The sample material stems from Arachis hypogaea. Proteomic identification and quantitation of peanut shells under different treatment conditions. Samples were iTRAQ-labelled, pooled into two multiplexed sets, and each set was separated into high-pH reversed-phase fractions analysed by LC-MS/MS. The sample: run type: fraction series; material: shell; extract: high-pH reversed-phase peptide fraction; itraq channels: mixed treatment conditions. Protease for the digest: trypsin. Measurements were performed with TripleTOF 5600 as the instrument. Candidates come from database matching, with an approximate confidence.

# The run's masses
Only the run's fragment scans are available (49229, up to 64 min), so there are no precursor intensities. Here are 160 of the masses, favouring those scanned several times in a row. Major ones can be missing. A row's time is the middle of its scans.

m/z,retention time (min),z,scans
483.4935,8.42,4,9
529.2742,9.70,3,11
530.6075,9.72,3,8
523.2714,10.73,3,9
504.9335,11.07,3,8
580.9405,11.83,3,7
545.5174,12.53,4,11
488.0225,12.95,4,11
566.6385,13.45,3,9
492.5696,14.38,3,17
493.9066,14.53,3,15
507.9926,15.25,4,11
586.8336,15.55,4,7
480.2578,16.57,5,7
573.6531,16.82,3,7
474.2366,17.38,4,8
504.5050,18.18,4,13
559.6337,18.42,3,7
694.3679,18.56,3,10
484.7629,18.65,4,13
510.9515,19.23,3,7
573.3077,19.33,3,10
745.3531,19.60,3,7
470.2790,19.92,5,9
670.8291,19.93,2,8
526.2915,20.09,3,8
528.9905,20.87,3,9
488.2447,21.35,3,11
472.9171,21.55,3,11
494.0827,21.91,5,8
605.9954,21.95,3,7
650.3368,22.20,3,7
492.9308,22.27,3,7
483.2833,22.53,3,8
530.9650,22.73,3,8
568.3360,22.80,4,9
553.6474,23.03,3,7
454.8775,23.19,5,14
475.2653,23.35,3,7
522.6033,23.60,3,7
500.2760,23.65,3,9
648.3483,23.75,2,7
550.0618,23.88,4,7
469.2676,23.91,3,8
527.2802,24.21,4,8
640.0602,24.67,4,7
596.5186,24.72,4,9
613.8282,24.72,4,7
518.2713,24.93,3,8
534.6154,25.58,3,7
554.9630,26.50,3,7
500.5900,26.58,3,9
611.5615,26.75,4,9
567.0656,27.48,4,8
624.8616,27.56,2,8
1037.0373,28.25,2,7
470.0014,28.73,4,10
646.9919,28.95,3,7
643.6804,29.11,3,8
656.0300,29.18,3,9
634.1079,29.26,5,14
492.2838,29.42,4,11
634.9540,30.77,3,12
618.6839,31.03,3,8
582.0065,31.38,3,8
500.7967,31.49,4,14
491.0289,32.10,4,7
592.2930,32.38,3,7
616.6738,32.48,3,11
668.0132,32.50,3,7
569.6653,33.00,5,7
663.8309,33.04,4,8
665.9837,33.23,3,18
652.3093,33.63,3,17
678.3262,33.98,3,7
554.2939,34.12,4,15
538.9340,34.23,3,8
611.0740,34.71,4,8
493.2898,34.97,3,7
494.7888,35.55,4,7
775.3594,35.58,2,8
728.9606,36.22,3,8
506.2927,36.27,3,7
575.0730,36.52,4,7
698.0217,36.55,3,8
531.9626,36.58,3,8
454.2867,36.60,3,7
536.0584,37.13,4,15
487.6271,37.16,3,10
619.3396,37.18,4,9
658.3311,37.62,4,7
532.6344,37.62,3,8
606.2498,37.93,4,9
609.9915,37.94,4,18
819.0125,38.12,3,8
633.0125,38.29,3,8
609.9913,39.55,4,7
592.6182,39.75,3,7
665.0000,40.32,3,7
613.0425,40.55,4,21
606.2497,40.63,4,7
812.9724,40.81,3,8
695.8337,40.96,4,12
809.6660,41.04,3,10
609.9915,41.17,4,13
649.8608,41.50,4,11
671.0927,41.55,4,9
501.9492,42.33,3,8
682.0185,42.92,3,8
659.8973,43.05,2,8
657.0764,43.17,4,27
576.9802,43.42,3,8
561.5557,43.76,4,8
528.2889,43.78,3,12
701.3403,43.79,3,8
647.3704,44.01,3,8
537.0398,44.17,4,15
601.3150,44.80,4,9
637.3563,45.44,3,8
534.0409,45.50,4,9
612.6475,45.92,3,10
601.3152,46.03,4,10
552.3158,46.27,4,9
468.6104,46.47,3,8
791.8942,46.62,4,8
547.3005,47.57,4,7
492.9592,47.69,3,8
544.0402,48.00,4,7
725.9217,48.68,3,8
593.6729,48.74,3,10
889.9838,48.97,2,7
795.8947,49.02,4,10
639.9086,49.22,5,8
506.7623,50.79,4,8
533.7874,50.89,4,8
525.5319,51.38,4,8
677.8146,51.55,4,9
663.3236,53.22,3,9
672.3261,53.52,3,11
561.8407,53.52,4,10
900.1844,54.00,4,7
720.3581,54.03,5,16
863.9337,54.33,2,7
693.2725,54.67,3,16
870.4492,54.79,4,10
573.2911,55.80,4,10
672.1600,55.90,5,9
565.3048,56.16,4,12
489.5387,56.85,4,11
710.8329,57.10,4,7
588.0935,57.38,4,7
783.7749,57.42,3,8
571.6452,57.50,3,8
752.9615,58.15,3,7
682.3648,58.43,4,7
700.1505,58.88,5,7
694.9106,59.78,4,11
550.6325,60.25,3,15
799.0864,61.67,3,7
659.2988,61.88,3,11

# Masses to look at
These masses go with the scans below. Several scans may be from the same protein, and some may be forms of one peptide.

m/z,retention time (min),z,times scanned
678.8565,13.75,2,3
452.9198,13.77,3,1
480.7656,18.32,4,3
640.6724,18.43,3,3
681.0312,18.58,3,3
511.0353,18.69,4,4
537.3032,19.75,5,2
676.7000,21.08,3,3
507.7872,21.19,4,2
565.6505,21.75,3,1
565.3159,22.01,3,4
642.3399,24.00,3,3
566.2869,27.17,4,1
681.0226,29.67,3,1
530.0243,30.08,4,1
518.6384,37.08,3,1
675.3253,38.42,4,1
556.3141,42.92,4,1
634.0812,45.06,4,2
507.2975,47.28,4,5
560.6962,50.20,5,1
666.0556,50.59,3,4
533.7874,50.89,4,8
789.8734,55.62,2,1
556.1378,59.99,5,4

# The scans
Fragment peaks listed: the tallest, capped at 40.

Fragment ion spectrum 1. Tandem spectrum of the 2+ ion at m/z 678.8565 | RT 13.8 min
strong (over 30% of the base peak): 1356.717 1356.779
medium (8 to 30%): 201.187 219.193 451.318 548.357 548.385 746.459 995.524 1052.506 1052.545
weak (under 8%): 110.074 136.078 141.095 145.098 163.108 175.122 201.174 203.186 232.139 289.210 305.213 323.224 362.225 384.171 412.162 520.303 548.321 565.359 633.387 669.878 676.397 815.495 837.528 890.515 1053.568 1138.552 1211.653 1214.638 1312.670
Ion assignments:
  136.078 imm Y
  175.122 y1
  232.139 y2
  305.213 cleaved tag
  362.225 b1
  520.303 b3
  633.387 b4
  669.878 p-H2O 2+
  746.459 b5
  815.495 b6-H2O
  995.524 y9
Peptide candidates:
  (+304.21)-GGTLISYEGR (prob. 99%)
Protein: UTP--glucose-1-phosphate uridylyltransferase (Ahy_A03g011249, A0A445DQ58)

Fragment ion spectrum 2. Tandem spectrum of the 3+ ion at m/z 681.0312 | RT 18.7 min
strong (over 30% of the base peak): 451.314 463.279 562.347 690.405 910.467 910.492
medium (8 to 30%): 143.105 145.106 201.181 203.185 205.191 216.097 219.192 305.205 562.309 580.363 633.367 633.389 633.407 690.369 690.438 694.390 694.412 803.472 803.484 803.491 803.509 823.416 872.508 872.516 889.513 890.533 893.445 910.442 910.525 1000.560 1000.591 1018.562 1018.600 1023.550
Ion assignments:
  216.097 SQ internal
  451.314 y1
  463.279 b2
  562.347 b3
  580.363 y2
  633.389 b4
  690.405 b5
  694.412 y3
  803.491 b6
  823.416 y4
  872.516 b7-H2O
  890.533 b7
  893.445 y5-NH3
  910.467 y5
  1000.560 b8-H2O
  1018.600 b8
  1023.550 y6
Peptide candidates:
  (+304.21)-SAVAGLSQISENEK(+304.21) (prob. 99%)
Protein: UTP--glucose-1-phosphate uridylyltransferase (Ahy_A03g011249, A0A445DQ58)

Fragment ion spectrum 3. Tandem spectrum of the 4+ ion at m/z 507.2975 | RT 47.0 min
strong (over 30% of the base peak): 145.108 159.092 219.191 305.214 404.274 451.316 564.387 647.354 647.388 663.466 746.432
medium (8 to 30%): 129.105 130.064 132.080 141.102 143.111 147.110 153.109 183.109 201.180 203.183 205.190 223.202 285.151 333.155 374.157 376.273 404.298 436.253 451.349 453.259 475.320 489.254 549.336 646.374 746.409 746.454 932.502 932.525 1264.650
Ion assignments:
  159.092 imm W
  285.151 GAGV internal
  305.214 cleaved tag
  333.155 FGAG internal
  376.273 a1
  404.274 b1
  451.316 y1
  475.320 b2
  564.387 y2
  647.354 b4
  663.466 y3
  746.432 b5
  932.525 b6
  1264.650 b10
Peptide candidates:
  (+304.21)-VAGDVWFGAGVVLK(+304.21) (prob. 99%)
Protein: UTP--glucose-1-phosphate uridylyltransferase (Ahy_A03g011249, A0A445DQ58)

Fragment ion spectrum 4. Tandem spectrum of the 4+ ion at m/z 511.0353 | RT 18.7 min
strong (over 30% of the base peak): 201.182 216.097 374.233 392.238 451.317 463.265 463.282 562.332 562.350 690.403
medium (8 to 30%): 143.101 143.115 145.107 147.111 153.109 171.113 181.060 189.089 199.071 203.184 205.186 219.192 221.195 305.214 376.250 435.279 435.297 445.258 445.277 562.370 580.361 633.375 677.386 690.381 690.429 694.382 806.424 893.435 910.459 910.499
Same neutral mass as scan 2, at another charge and at about the same time. Recurring here: scan 2's b2, b3, b4, b5, y1, y2 and y5.
Ion assignments:
  143.115 AV-CO internal
  171.113 AV internal
  216.097 SQ internal
  305.214 cleaved tag
  392.238 b1
  435.279 a2
  445.277 b2-H2O
  451.317 y1
  463.282 b2
  562.350 b3
  580.361 y2
  633.375 b4
  677.386 y3-NH3
  690.403 b5
  694.382 y3
  806.424 y4-NH3
  893.435 y5-NH3
  910.459 y5
Peptide candidates:
  (+304.21)-SAVAGLSQISENEK(+304.21) (prob. 99%)
Protein: UTP--glucose-1-phosphate uridylyltransferase (Ahy_A03g011249, A0A445DQ58)

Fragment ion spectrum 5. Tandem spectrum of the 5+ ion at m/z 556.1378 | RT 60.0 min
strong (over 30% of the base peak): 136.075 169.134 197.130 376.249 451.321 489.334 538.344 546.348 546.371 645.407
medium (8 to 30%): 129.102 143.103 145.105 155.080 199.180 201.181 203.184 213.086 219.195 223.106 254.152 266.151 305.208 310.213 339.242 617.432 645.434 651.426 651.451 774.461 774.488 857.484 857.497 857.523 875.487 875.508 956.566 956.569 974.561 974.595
Ion assignments:
  136.075 imm Y
  155.080 GP internal
  169.134 VP-CO internal
  197.130 VP internal
  254.152 GPV internal
  305.208 cleaved tag
  310.213 PVL internal
  376.249 b1
  451.321 y1
  489.334 b2
  538.344 y2
  546.348 b3
  617.432 a4
  645.434 b4
  651.426 y3
  774.461 b5
  857.497 b6-H2O
  875.508 b6
  956.569 b7-H2O
  974.595 b7
Peptide candidates:
  (+304.21)-ALGVETVPVLIGPVSYLLLSK(+304.21) (prob. 99%)
Protein: 5-methyltetrahydropteroyltriglutamate--homocysteine S-methyltransferase (Ahy_B06g084100, A0A444YR86)

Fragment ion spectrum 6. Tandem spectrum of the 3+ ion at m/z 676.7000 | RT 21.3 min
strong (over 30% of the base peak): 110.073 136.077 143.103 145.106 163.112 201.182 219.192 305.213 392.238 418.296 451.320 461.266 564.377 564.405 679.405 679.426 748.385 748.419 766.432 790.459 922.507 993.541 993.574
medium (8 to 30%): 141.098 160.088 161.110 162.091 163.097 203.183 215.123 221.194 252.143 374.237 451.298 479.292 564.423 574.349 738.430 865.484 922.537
Ion assignments:
  305.213 cleaved tag
  392.238 b1
  451.298 a2
  451.320 y1
  461.266 b2-H2O
  479.292 b2
  564.377 a3
  564.405 y2
  574.349 b3-H2O
  679.405 b4
  679.426 y3
  738.430 a5
  748.419 b5-H2O
  766.432 b5
  790.459 y4-NH3
  865.484 b6
  922.507 y5
  993.541 b7
Peptide candidates:
  (+304.21)-SSLSSVQIDQDLK(+304.21) (prob. 99%)
Protein: Mg-protoporphyrin IX chelatase (Ahy_A10g051160, A0A445BBT0)

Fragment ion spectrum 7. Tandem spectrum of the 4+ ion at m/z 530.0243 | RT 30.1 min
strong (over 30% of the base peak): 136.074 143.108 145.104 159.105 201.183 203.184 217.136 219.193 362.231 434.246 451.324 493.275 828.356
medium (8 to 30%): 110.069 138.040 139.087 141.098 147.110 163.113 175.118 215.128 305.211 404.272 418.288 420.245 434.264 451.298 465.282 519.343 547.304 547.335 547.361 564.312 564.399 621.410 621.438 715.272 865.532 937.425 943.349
Ion assignments:
  305.211 cleaved tag
  362.231 b1
  451.324 y1
  465.282 a2
  493.275 b2
  547.361 y2-NH3
  564.312 b3
  564.399 y2
  621.410 y3
  865.532 y5
  937.425 b6
Peptide candidates:
  (+304.21)-GMAEEDPSMPFGLK(+304.21) (prob. 99%)
Protein: Lipoxygenase (Ahy_A03g010180, A0A445DLT0)

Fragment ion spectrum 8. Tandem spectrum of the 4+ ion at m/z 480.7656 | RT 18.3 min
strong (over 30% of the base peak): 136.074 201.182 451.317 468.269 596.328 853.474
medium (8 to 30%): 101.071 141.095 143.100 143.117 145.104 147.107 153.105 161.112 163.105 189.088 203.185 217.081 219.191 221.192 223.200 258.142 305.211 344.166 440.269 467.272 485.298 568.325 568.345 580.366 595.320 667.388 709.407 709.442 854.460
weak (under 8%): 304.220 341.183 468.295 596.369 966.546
Ion assignments:
  101.071 imm Q
  136.074 imm Y
  189.088 TD-CO internal
  217.081 TD internal
  258.142 ISG internal
  305.211 cleaved tag
  440.269 a1
  451.317 y1
  468.269 b1
  568.345 a2
  580.366 y2
  596.328 b2
  667.388 y3
  709.407 b3
  853.474 b5
  966.546 b6
Peptide candidates:
  (+304.21)-YQISGLTDASEK(+304.21) (prob. 99%)
Protein: Heat shock 70 kDa protein 17 (Ahy_B04g069022, A0A444ZBH3)

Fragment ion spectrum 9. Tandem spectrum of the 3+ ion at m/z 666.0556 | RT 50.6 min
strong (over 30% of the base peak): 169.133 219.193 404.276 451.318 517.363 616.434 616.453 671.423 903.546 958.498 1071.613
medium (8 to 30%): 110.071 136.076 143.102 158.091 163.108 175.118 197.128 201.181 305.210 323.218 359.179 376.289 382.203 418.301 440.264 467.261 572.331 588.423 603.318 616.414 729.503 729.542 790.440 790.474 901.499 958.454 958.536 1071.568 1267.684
Ion assignments:
  158.091 y1-NH3
  169.133 PV-CO internal
  175.118 y1
  197.128 PV internal
  305.210 cleaved tag
  376.289 a1
  404.276 b1
  517.363 b2
  572.331 y5
  588.423 a3
  616.434 b3
  671.423 y6
  729.503 b4
  901.499 y8
  958.498 y9
  1071.568 y10
  1267.684 y12
Peptide candidates:
  (+304.21)-VIVLPVIGDDVGVQLR (prob. 99%)
Protein: AMP-dependent synthetase/ligase domain-containing protein (Ahy_B03g061726, A0A444ZRM5)

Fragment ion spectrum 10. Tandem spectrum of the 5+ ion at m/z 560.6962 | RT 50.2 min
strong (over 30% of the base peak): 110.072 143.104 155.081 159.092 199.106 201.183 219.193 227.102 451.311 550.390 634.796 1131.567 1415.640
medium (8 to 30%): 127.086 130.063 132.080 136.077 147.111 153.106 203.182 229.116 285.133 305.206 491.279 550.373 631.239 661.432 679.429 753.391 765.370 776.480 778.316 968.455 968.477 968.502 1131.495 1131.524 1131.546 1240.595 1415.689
Ion assignments:
  110.072 imm H
  127.086 GP-CO internal
  136.077 imm Y
  155.081 GP internal
  159.092 imm W
  199.106 PE-CO internal
  227.102 PE internal
  229.116 EV internal
  285.133 HF internal
  451.311 y1
  491.279 b1
  550.390 y2
  634.796 b7 2+
  661.432 y3-H2O
  679.429 y3
  753.391 b3
  776.480 y4
  968.477 b5
  1131.546 b6
  1415.689 b8
Peptide candidates:
  (+304.21)-WFDTNYHFIVPELGPEVK(+304.21) (prob. 99%)
Protein: 5-methyltetrahydropteroyltriglutamate--homocysteine S-methyltransferase (Ahy_B06g084100, A0A444YR86)

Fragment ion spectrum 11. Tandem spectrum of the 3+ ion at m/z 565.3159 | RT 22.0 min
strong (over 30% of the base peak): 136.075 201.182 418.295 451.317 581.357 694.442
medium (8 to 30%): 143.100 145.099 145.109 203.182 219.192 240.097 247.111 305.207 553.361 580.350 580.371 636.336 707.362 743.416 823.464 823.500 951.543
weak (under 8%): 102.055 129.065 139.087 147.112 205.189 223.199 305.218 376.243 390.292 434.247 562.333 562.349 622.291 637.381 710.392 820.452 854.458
Ion assignments:
  102.055 imm E
  136.075 imm Y
  305.207 cleaved tag
  418.295 b1
  451.317 y1
  553.361 a2
  562.349 y2-H2O
  581.357 b2
  694.442 b3
  743.416 y3
  854.458 y4-NH3
  951.543 b5
Peptide candidates:
  (+304.21)-LYIEQYEK(+304.21) (prob. 99%)
Protein: phosphoglucomutase (alpha-D-glucose-1,6-bisphosphate-dependent) (Ahy_A05g022320, A0A444Z2W0)

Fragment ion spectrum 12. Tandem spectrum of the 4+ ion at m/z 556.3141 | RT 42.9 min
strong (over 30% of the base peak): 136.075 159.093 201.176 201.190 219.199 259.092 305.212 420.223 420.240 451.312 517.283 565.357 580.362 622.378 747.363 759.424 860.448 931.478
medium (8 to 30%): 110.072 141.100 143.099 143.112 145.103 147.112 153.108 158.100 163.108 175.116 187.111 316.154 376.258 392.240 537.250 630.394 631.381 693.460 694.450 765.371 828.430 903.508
Ion assignments:
  305.212 cleaved tag
  316.154 SID internal
  392.240 a1
  420.240 b1
  451.312 y1
  517.283 b2
  580.362 y2
  630.394 b3
  693.460 y3
  759.424 b4
  828.430 b5-H2O
Peptide candidates:
  (+304.21)-DPLESIDSGVLVIEK(+304.21) (prob. 99%)
Protein: Mg-protoporphyrin IX chelatase (Ahy_A10g051160, A0A445BBT0)

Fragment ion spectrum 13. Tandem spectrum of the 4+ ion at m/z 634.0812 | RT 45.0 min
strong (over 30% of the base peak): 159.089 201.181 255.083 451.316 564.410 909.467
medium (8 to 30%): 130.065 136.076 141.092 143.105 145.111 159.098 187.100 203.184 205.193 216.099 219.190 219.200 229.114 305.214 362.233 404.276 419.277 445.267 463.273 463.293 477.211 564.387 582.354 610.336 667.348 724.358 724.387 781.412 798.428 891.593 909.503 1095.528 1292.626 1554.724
Ion assignments:
  159.089 imm W
  216.099 NT internal
  229.114 LD internal
  305.214 cleaved tag
  362.233 b1
  445.267 b2-H2O
  451.316 y1
  463.273 b2
  477.211 NTNF internal
  564.410 y2
  582.354 a3
  610.336 b3
  667.348 b4
  724.387 b5
  781.412 b6
  891.593 y5
  909.467 b7
  1095.528 b8
  1292.626 b10-H2O
  1554.724 b12-NH3
Peptide candidates:
  (+304.21)-GTFGGGQWNTNFALDVIK(+304.21) (prob. 99%)
Protein: mannosyl-glycoprotein endo-beta-N-acetylglucosaminidase (Ahy_B07g088062, A0A444YDK8)

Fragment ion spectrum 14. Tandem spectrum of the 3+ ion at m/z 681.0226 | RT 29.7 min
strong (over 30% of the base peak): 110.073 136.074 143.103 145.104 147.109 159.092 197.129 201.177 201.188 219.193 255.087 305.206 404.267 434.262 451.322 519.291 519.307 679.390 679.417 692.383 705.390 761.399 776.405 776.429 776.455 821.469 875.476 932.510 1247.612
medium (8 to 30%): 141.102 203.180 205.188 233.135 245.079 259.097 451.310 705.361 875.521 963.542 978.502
Ion assignments:
  110.073 imm H
  159.092 imm W
  692.383 b4
  761.399 b5-H2O
  821.469 y7
  875.476 b6-NH3
  963.542 b7
Peptide candidates:
  (+304.21)-SSVNSIAWAPHELGLR (prob. 60%)
Protein: Phosphatidate cytidylyltransferase (Ahy_A07g031246, A0A445C3C3), if the peptide is right
Further peaks fit a co-eluting peptide: (+304.21)-VDWAVGADELGGGGK(+304.21), charge 3, m/z 680.35; its peaks: y1 451.322, b2 519.307, b3 705.390, b4 776.429, b6 932.510, b9 1247.612

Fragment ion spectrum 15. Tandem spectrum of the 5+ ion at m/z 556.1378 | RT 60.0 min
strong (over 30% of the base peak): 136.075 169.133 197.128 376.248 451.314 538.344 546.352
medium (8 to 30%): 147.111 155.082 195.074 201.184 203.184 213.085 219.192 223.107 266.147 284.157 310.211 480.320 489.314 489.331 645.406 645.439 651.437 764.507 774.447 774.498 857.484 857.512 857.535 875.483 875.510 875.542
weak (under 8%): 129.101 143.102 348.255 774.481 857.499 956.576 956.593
Same precursor as scan 5 and at about the same time. The peaks in common include that scan's b1, b2, b3, b4, b6, y1, y2 and y3.
Ion assignments:
  136.075 imm Y
  155.082 GP internal
  169.133 VP-CO internal
  197.128 VP internal
  266.147 PVS-H2O internal
  284.157 PVS internal
  310.211 PVL internal
  348.255 a1
  376.248 b1
  451.314 y1
  480.320 PVLIG internal
  489.331 b2
  538.344 y2
  546.352 b3
  645.439 b4
  651.437 y3
  764.507 y4
  774.481 b5
  857.499 b6-H2O
  875.510 b6
  956.576 b7-H2O
Peptide candidates:
  (+304.21)-ALGVETVPVLIGPVSYLLLSK(+304.21) (prob. 99%)
Protein: 5-methyltetrahydropteroyltriglutamate--homocysteine S-methyltransferase (Ahy_B06g084100, A0A444YR86)

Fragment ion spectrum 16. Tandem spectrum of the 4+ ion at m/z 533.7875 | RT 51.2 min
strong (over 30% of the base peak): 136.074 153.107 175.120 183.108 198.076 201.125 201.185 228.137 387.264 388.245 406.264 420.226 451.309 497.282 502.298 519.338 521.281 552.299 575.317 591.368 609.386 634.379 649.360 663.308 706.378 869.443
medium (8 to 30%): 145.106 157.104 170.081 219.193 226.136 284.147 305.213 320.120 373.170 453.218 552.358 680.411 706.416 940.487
Ion assignments:
  136.074 imm Y
  157.104 y1-H2O
  175.120 y1
  305.213 cleaved tag
  320.120 GFD internal
  373.170 SLN(+0.98)G internal
  387.264 y3
  406.264 b1
  502.298 y4
  519.338 b2
  521.281 y9 2+
  649.360 y5
  706.378 y6
  869.443 y7
  940.487 y8
Peptide candidates:
  (+304.21)-TLTSLN(+0.98)GVTAYGFDLVR (prob. 55%)
  (+304.21)-TLTSLNGVTAYGFDLVR with an M+1 precursor (prob. 35%)
Either deamidation, or the instrument picked a heavier isotope.
Protein: 5-methyltetrahydropteroyltriglutamate--homocysteine S-methyltransferase (Ahy_B06g084100, A0A444YR86)

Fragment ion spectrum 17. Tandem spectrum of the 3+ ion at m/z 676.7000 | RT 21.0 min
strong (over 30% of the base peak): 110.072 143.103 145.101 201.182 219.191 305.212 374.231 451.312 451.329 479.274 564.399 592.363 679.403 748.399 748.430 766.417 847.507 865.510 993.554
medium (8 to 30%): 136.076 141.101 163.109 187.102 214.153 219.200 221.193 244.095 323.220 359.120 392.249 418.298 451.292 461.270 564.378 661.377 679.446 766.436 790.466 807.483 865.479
The same precursor as scan 6 and at about the same time. Recurring here: scan 6's b1, b4, b5, b6, b7, y1 and y2.
Ion assignments:
  244.095 DQ internal
  305.212 cleaved tag
  359.120 DQD internal
  392.249 b1
  451.292 a2
  451.312 y1
  461.270 b2-H2O
  479.274 b2
  564.378 a3
  564.399 y2
  592.363 b3
  661.377 b4-H2O
  679.403 b4
  679.446 y3
  748.399 b5-H2O
  766.417 b5
  766.436 y11-H2O 2+
  790.466 y4-NH3
  807.483 y4
  847.507 b6-H2O
  865.479 b6
  993.554 b7
Peptide candidates:
  (+304.21)-SSLSSVQIDQDLK(+304.21) (prob. 99%)
Protein: Mg-protoporphyrin IX chelatase (Ahy_A10g051160, A0A445BBT0)

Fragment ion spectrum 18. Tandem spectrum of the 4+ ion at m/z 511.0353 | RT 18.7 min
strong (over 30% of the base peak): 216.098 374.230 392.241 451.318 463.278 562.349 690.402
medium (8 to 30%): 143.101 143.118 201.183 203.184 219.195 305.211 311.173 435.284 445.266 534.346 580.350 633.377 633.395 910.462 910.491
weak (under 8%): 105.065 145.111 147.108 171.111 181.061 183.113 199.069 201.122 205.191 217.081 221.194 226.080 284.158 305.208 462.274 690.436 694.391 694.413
The same precursor as scan 4 and at about the same time. The peaks in common include scan 4's b1, b2, b3, b5, y1 and y2.
Ion assignments:
  143.118 AV-CO internal
  171.111 AV internal
  183.113 LS-H2O internal
  199.069 SE-H2O internal
  201.122 LS internal
  216.098 SQ internal
  217.081 SE internal
  305.211 cleaved tag
  392.241 b1
  435.284 a2
  445.266 b2-H2O
  451.318 y1
  463.278 b2
  534.346 a3
  562.349 b3
  580.350 y2
  633.395 b4
  690.402 b5
  694.413 y3
  910.491 y5
Peptide candidates:
  (+304.21)-SAVAGLSQISENEK(+304.21) (prob. 99%)
Protein: UTP--glucose-1-phosphate uridylyltransferase (Ahy_A03g011249, A0A445DQ58)

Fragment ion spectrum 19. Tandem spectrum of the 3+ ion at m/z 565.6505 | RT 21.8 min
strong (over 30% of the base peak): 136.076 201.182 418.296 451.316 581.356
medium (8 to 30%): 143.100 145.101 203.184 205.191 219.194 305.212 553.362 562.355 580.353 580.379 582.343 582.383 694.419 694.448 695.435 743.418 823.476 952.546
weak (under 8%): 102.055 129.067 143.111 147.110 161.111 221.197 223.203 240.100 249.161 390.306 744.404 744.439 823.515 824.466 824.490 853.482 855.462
Ion assignments:
  102.055 imm E
  136.076 imm Y
  305.212 cleaved tag
  390.306 a1
  418.296 b1
  451.316 y1
  553.362 a2
  562.355 y2-H2O
  580.353 y2
  581.356 b2
  694.448 b3
  743.418 y3
  823.476 b4
  824.466 b4 isotope
  824.490 b4 isotope
  853.482 y4-H2O
Peptide candidates:
  (+304.21)-LYIEQYEK(+304.21) with an M+1 precursor (prob. 85%)
Protein: phosphoglucomutase (alpha-D-glucose-1,6-bisphosphate-dependent) (Ahy_A05g022320, A0A444Z2W0)

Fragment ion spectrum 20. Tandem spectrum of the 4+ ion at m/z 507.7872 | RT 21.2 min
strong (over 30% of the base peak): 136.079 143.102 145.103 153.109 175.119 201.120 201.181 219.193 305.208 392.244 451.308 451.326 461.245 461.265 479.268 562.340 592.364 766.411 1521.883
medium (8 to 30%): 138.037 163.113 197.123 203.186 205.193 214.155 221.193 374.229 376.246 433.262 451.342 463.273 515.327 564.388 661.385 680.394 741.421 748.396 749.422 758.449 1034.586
Same neutral mass as scan 17, at another charge and at about the same time. Recurring here: that scan's b1, b2, b3, b5 and y2.
Ion assignments:
  305.208 cleaved tag
  392.244 b1
  451.326 y1
  461.265 b2-H2O
  479.268 b2
  564.388 y2
  592.364 b3
  661.385 b4-H2O
  748.396 b5-H2O
  766.411 b5
Peptide candidates:
  (+304.21)-SSLSSVQIDQDLK(+304.21) (prob. 99%)
Protein: Mg-protoporphyrin IX chelatase (Ahy_A10g051160, A0A445BBT0)

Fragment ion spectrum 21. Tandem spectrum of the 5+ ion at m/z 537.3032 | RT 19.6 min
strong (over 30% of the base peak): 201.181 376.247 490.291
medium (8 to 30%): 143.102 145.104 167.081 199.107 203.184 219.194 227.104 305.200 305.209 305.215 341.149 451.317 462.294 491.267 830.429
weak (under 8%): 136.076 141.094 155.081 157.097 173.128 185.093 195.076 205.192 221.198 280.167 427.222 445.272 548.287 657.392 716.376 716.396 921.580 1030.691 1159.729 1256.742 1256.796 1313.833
Ion assignments:
  155.081 GP internal
  157.097 PS-CO internal
  167.081 PS-H2O internal
  185.093 PS internal
  199.107 PE-CO internal
  227.104 PE internal
  305.215 cleaved tag
  341.149 NPE internal
  376.247 b1
  427.222 PSIE internal
  451.317 y1
  462.294 a2
  490.291 b2
  657.392 y6 2+
  716.396 b4
  830.429 b5
  1030.691 y3
  1159.729 y4
  1256.796 y5
  1313.833 y6
Peptide candidates:
  (+304.21)-ANPENPSIELGPEFK(+304.21)K(+304.21) (prob. 99%)
Protein: UTP--glucose-1-phosphate uridylyltransferase (Ahy_A03g011249, A0A445DQ58)

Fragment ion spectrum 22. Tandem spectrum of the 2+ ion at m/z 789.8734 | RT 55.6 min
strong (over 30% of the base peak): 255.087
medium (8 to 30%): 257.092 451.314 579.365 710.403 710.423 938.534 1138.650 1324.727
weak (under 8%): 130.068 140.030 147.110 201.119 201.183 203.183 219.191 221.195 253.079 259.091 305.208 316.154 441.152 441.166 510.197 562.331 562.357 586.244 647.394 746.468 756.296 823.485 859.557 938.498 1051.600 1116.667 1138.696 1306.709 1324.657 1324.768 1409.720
Ion assignments: no assignments
Peptide candidates: not identified

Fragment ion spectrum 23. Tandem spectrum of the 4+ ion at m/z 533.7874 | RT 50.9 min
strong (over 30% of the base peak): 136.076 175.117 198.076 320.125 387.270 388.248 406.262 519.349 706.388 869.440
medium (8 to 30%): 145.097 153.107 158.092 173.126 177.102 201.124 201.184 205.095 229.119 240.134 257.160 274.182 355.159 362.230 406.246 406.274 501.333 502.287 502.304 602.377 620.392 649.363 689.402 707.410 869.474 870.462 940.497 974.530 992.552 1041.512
Ion assignments:
  136.076 imm Y
  158.092 y1-NH3
  173.126 SL-CO internal
  175.117 y1
  177.102 GF-CO internal
  201.124 SL internal
  205.095 GF internal
  229.119 LN(+0.98) internal
  257.160 y2-NH3
  274.182 y2
  320.125 GFD internal
  387.270 y3
  406.262 b1
  501.333 b2-H2O
  502.304 y4
  519.349 b2
  602.377 b3-H2O
  620.392 b3
  649.363 y5
  689.402 b4-H2O
  706.388 y6
  707.410 b4
  869.440 y7
  940.497 y8
  974.530 b7-H2O
  992.552 b7
  1041.512 y9
Peptide candidates:
  (+304.21)-TLTSLN(+0.98)GVTAYGFDLVR (prob. 85%)
  (+304.21)-TLTSLNGVTAYGFDLVR with an M+1 precursor (prob. 10%)
Either deamidation, or the instrument picked a heavier isotope.
Protein: 5-methyltetrahydropteroyltriglutamate--homocysteine S-methyltransferase (Ahy_B06g084100, A0A444YR86)

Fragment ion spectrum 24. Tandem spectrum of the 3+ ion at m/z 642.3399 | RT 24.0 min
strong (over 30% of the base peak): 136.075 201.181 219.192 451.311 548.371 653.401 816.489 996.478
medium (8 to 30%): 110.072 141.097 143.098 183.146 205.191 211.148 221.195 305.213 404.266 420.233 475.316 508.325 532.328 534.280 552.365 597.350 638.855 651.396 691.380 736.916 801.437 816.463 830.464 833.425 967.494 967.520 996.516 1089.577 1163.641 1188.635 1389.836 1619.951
Ion assignments:
  136.075 imm Y
  305.213 cleaved tag
  420.233 b1
  451.311 y1
  534.280 b2
  552.365 y2
  653.401 y3
  816.489 y4
  833.425 b5
  996.478 b6
Peptide candidates:
  (+304.21)-N(+0.98)NLEGYIYTTK(+304.21) (prob. 95%)
Protein: Heat shock 70 kDa protein 17 (Ahy_B04g069022, A0A444ZBH3)

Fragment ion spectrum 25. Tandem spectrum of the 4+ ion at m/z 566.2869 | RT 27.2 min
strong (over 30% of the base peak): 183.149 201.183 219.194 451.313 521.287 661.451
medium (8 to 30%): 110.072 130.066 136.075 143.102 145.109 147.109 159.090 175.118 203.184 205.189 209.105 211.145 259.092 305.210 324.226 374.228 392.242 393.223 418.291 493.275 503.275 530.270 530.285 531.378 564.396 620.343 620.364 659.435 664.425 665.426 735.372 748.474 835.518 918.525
Ion assignments:
  110.072 imm H
  136.075 imm Y
  159.090 imm W
  175.118 y1
  305.210 cleaved tag
  393.223 y3
  493.275 b6 2+
  530.285 y4
Peptide candidates:
  K(+304.21)SEQAHYLDWAVHAFR (prob. 80%)
  (+304.21)-KSEQAHYLDWAVHAFR (prob. 5%)
Too few site-determining ions to place the modification firmly.
Protein: 5-methyltetrahydropteroyltriglutamate--homocysteine S-methyltransferase (Ahy_B06g084100, A0A444YR86)

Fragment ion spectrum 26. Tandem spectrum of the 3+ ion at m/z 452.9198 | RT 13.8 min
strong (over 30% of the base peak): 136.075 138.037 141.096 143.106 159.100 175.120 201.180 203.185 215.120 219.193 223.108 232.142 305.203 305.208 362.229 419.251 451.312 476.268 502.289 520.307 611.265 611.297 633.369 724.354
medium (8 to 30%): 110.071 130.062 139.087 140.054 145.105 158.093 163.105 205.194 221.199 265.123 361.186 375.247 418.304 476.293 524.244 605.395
The same neutral mass as scan 1, in a different charge state and at about the same time. The peaks in common include scan 1's b1, b3, y1 and y2.
Ion assignments:
  136.075 imm Y
  158.093 y1-NH3
  175.120 y1
  215.120 y2-NH3
  232.142 y2
  305.208 cleaved tag
  361.186 y3
  362.229 b1
  419.251 b2
  502.289 b3-H2O
  520.307 b3
  524.244 y4
  605.395 a4
  611.265 y5
  633.369 b4
  724.354 y6
Peptide candidates:
  (+304.21)-GGTLISYEGR (prob. 99%)
Protein: UTP--glucose-1-phosphate uridylyltransferase (Ahy_A03g011249, A0A445DQ58)

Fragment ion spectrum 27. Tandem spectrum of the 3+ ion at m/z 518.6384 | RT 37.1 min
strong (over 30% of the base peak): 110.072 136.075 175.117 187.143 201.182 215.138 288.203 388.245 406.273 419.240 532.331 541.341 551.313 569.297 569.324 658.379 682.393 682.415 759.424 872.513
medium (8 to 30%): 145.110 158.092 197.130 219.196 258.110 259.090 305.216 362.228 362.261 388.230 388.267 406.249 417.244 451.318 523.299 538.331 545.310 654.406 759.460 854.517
Ion assignments:
  136.075 imm Y
  158.092 y1-NH3
  175.117 y1
  187.143 LT-CO internal
  197.130 LT-H2O internal
  215.138 LT internal
  258.110 QE internal
  288.203 y2
  305.216 cleaved tag
  406.249 b1
  417.244 y3
  541.341 a2
  545.310 y4
  551.313 b2-H2O
  569.324 b2
  654.406 a3
  658.379 y5
  682.415 b3
  759.424 y6
  854.517 y7-H2O
  872.513 y7
Peptide candidates:
  (+304.21)-TYLLTLQEIR (prob. 99%)
Protein: ATP synthase 24 kDa subunit, mitochondrial (Ahy_A03g011981, A0A445DS79)

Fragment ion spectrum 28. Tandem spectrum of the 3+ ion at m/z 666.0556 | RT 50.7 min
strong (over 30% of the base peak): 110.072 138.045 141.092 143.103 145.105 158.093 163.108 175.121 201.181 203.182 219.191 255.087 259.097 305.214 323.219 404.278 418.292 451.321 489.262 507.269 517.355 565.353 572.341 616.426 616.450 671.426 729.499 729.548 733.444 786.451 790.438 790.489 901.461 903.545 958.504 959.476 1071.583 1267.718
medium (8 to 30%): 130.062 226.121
The same precursor as scan 9 and at about the same time. The peaks in common include scan 9's b2, b3, b4, y1, y5, y6, y9 and y10.
Ion assignments:
  158.093 y1-NH3
  175.121 y1
  305.214 cleaved tag
  404.278 b1
  517.355 b2
  572.341 y5
  616.426 b3
  671.426 y6
  729.499 b4
  786.451 y7
  901.461 y8
  958.504 y9
  1071.583 y10
  1267.718 y12
Peptide candidates:
  (+304.21)-VIVLPVIGDDVGVQLR (prob. 99%)
Protein: AMP-dependent synthetase/ligase domain-containing protein (Ahy_B03g061726, A0A444ZRM5)

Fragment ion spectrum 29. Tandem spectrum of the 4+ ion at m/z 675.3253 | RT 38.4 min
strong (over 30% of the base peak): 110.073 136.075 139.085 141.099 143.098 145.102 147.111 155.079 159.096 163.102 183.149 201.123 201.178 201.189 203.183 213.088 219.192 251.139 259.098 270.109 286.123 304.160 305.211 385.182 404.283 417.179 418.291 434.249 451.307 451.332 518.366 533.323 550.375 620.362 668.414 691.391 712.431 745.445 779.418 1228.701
Ion assignments:
  110.073 imm H
  136.075 imm Y
  305.211 cleaved tag
  451.307 y1
Peptide candidates:
  YGSNVPLLLMNSFNTHDDTQK(+304.21) (prob. 60%)
Protein: UTP--glucose-1-phosphate uridylyltransferase (Ahy_A03g011249, A0A445DQ58), if the peptide is right

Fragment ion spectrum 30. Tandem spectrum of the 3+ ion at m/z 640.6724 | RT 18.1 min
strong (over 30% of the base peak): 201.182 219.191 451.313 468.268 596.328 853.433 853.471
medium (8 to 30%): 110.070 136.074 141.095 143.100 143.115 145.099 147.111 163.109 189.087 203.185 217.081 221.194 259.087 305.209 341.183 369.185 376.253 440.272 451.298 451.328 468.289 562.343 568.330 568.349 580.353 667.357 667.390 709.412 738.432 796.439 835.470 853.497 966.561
Same neutral mass as scan 8, at another charge and at about the same time. Recurring here: scan 8's b1, b2, b3, b5, b6, y1, y2 and y3.
Ion assignments:
  136.074 imm Y
  189.087 TD-CO internal
  217.081 TD internal
  305.209 cleaved tag
  440.272 a1
  451.313 y1
  468.268 b1
  562.343 y2-H2O
  568.349 a2
  580.353 y2
  596.328 b2
  667.390 y3
  709.412 b3
  738.432 y4
  796.439 b4
  835.470 b5-H2O
  853.433 y5
  853.471 b5
  966.561 b6
Peptide candidates:
  (+304.21)-YQISGLTDASEK(+304.21) (prob. 99%)
Protein: Heat shock 70 kDa protein 17 (Ahy_B04g069022, A0A444ZBH3)

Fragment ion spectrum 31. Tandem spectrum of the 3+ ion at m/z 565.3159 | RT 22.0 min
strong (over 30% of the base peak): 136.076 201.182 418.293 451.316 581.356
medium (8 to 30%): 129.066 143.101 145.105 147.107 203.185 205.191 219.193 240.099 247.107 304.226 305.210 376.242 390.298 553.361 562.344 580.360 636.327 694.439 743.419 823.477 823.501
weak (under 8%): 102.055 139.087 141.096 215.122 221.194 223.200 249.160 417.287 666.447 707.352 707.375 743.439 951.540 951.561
Same precursor as scan 11 and at about the same time. Shared peaks include scan 11's b1, b2, b3, b5, y1 and y3.
Ion assignments:
  102.055 imm E
  136.076 imm Y
  305.210 cleaved tag
  390.298 a1
  418.293 b1
  451.316 y1
  553.361 a2
  562.344 y2-H2O
  580.360 y2
  581.356 b2
  666.447 a3
  694.439 b3
  743.419 y3
  823.477 b4
  951.540 b5
Peptide candidates:
  (+304.21)-LYIEQYEK(+304.21) (prob. 99%)
Protein: phosphoglucomutase (alpha-D-glucose-1,6-bisphosphate-dependent) (Ahy_A05g022320, A0A444Z2W0)

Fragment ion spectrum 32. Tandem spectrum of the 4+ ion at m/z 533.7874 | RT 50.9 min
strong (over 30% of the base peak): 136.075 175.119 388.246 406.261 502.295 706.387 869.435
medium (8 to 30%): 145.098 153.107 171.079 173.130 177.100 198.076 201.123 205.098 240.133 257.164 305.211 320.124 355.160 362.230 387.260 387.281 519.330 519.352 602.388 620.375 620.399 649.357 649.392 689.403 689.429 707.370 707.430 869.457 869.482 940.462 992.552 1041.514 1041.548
Same precursor as scan 23 and at about the same time. Recurring here: that scan's b2, b3, b7, y1, y4, y5, y6 and y7.
Ion assignments:
  136.075 imm Y
  173.130 SL-CO internal
  175.119 y1
  177.100 GF-CO internal
  201.123 SL internal
  205.098 GF internal
  257.164 y2-NH3
  305.211 cleaved tag
  320.124 GFD internal
  387.281 y3
  406.261 b1
  502.295 y4
  519.352 b2
  602.388 b3-H2O
  620.399 b3
  649.357 y5
  689.403 b4-H2O
  706.387 y6
  707.430 b4
  869.457 y7
  940.462 y8
  992.552 b7
  1041.548 y9
Peptide candidates:
  (+304.21)-TLTSLN(+0.98)GVTAYGFDLVR (prob. 85%)
  (+304.21)-TLTSLNGVTAYGFDLVR with an M+1 precursor (prob. 10%)
Either deamidation, or the instrument picked a heavier isotope.
Protein: 5-methyltetrahydropteroyltriglutamate--homocysteine S-methyltransferase (Ahy_B06g084100, A0A444YR86)

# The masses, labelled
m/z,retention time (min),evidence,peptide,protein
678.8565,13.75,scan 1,(+304.21)-GGTLISYEGR,UTP--glucose-1-phosphate uridylyltransferase (A0A445DQ58)
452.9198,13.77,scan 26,(+304.21)-GGTLISYEGR,UTP--glucose-1-phosphate uridylyltransferase (A0A445DQ58)
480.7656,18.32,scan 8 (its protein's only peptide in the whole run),(+304.21)-YQISGLTDASEK(+304.21),Heat shock 70 kDa protein 17 (A0A444ZBH3) (rests on one peptide)
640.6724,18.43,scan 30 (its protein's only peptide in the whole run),(+304.21)-YQISGLTDASEK(+304.21),Heat shock 70 kDa protein 17 (A0A444ZBH3) (rests on one peptide)
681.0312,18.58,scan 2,(+304.21)-SAVAGLSQISENEK(+304.21),UTP--glucose-1-phosphate uridylyltransferase (A0A445DQ58)
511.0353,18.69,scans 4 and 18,(+304.21)-SAVAGLSQISENEK(+304.21),UTP--glucose-1-phosphate uridylyltransferase (A0A445DQ58)
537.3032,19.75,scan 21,(+304.21)-ANPENPSIELGPEFK(+304.21)K(+304.21),UTP--glucose-1-phosphate uridylyltransferase (A0A445DQ58)
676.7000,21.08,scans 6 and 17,(+304.21)-SSLSSVQIDQDLK(+304.21),Mg-protoporphyrin IX chelatase (A0A445BBT0)
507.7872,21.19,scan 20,(+304.21)-SSLSSVQIDQDLK(+304.21),Mg-protoporphyrin IX chelatase (A0A445BBT0)
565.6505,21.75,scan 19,(+304.21)-LYIEQYEK(+304.21) with an M+1 precursor,"phosphoglucomutase (alpha-D-glucose-1,6-bisphosphate-dependent) (A0A444Z2W0)"
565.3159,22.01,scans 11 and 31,(+304.21)-LYIEQYEK(+304.21),"phosphoglucomutase (alpha-D-glucose-1,6-bisphosphate-dependent) (A0A444Z2W0)"
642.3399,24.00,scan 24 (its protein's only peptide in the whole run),(+304.21)-N(+0.98)NLEGYIYTTK(+304.21),Heat shock 70 kDa protein 17 (A0A444ZBH3) (rests on one peptide)
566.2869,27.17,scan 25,K(+304.21)SEQAHYLDWAVHAFR (site uncertain),5-methyltetrahydropteroyltriglutamate--homocysteine S-methyltransferase (A0A444YR86)
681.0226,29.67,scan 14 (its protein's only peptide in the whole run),(+304.21)-SSVNSIAWAPHELGLR (uncertain),"Phosphatidate cytidylyltransferase (A0A445C3C3), if the peptide is right (rests on one peptide)"
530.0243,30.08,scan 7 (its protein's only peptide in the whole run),(+304.21)-GMAEEDPSMPFGLK(+304.21),Lipoxygenase (A0A445DLT0) (rests on one peptide)
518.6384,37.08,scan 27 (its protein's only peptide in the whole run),(+304.21)-TYLLTLQEIR,"ATP synthase 24 kDa subunit, mitochondrial (A0A445DS79) (rests on one peptide)"
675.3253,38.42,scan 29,YGSNVPLLLMNSFNTHDDTQK(+304.21) (uncertain),"UTP--glucose-1-phosphate uridylyltransferase (A0A445DQ58), if the peptide is right"
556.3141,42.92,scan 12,(+304.21)-DPLESIDSGVLVIEK(+304.21),Mg-protoporphyrin IX chelatase (A0A445BBT0)
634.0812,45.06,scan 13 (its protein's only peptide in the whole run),(+304.21)-GTFGGGQWNTNFALDVIK(+304.21),mannosyl-glycoprotein endo-beta-N-acetylglucosaminidase (A0A444YDK8) (rests on one peptide)
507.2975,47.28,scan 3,(+304.21)-VAGDVWFGAGVVLK(+304.21),UTP--glucose-1-phosphate uridylyltransferase (A0A445DQ58)
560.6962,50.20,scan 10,(+304.21)-WFDTNYHFIVPELGPEVK(+304.21),5-methyltetrahydropteroyltriglutamate--homocysteine S-methyltransferase (A0A444YR86)
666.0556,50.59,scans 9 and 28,(+304.21)-VIVLPVIGDDVGVQLR,AMP-dependent synthetase/ligase domain-containing protein (A0A444ZRM5)
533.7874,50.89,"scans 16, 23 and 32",(+304.21)-TLTSLN(+0.98)GVTAYGFDLVR,5-methyltetrahydropteroyltriglutamate--homocysteine S-methyltransferase (A0A444YR86)
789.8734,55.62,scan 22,no label,-
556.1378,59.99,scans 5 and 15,(+304.21)-ALGVETVPVLIGPVSYLLLSK(+304.21),5-methyltetrahydropteroyltriglutamate--homocysteine S-methyltransferase (A0A444YR86)

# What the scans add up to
- Scans 1, 2, 3, 4, 18, 21 and 26: 4 peptides of UTP--glucose-1-phosphate uridylyltransferase (Ahy_A03g011249, A0A445DQ58). These scans cover residues 19-32, 263-272, 393-408 and 430-443 of its 475 residues. Scan 29 may belong here too.
- Scans 5, 10, 15, 16, 23, 25 and 32: 4 peptides of 5-methyltetrahydropteroyltriglutamate--homocysteine S-methyltransferase (Ahy_B06g084100, A0A444YR86). These scans cover residues 149-166, 183-203, 291-307 and 655-670 of its 801 residues.
- Scans 6, 12, 17 and 20: 2 peptides of Mg-protoporphyrin IX chelatase (Ahy_A10g051160, A0A445BBT0). These scans cover residues 328-340 and 397-411 of its 417 residues.
- Scans 8, 24 and 30: 2 peptides of Heat shock 70 kDa protein 17 (Ahy_B04g069022, A0A444ZBH3). These scans cover residues 505-516 and 667-677 of its 901 residues.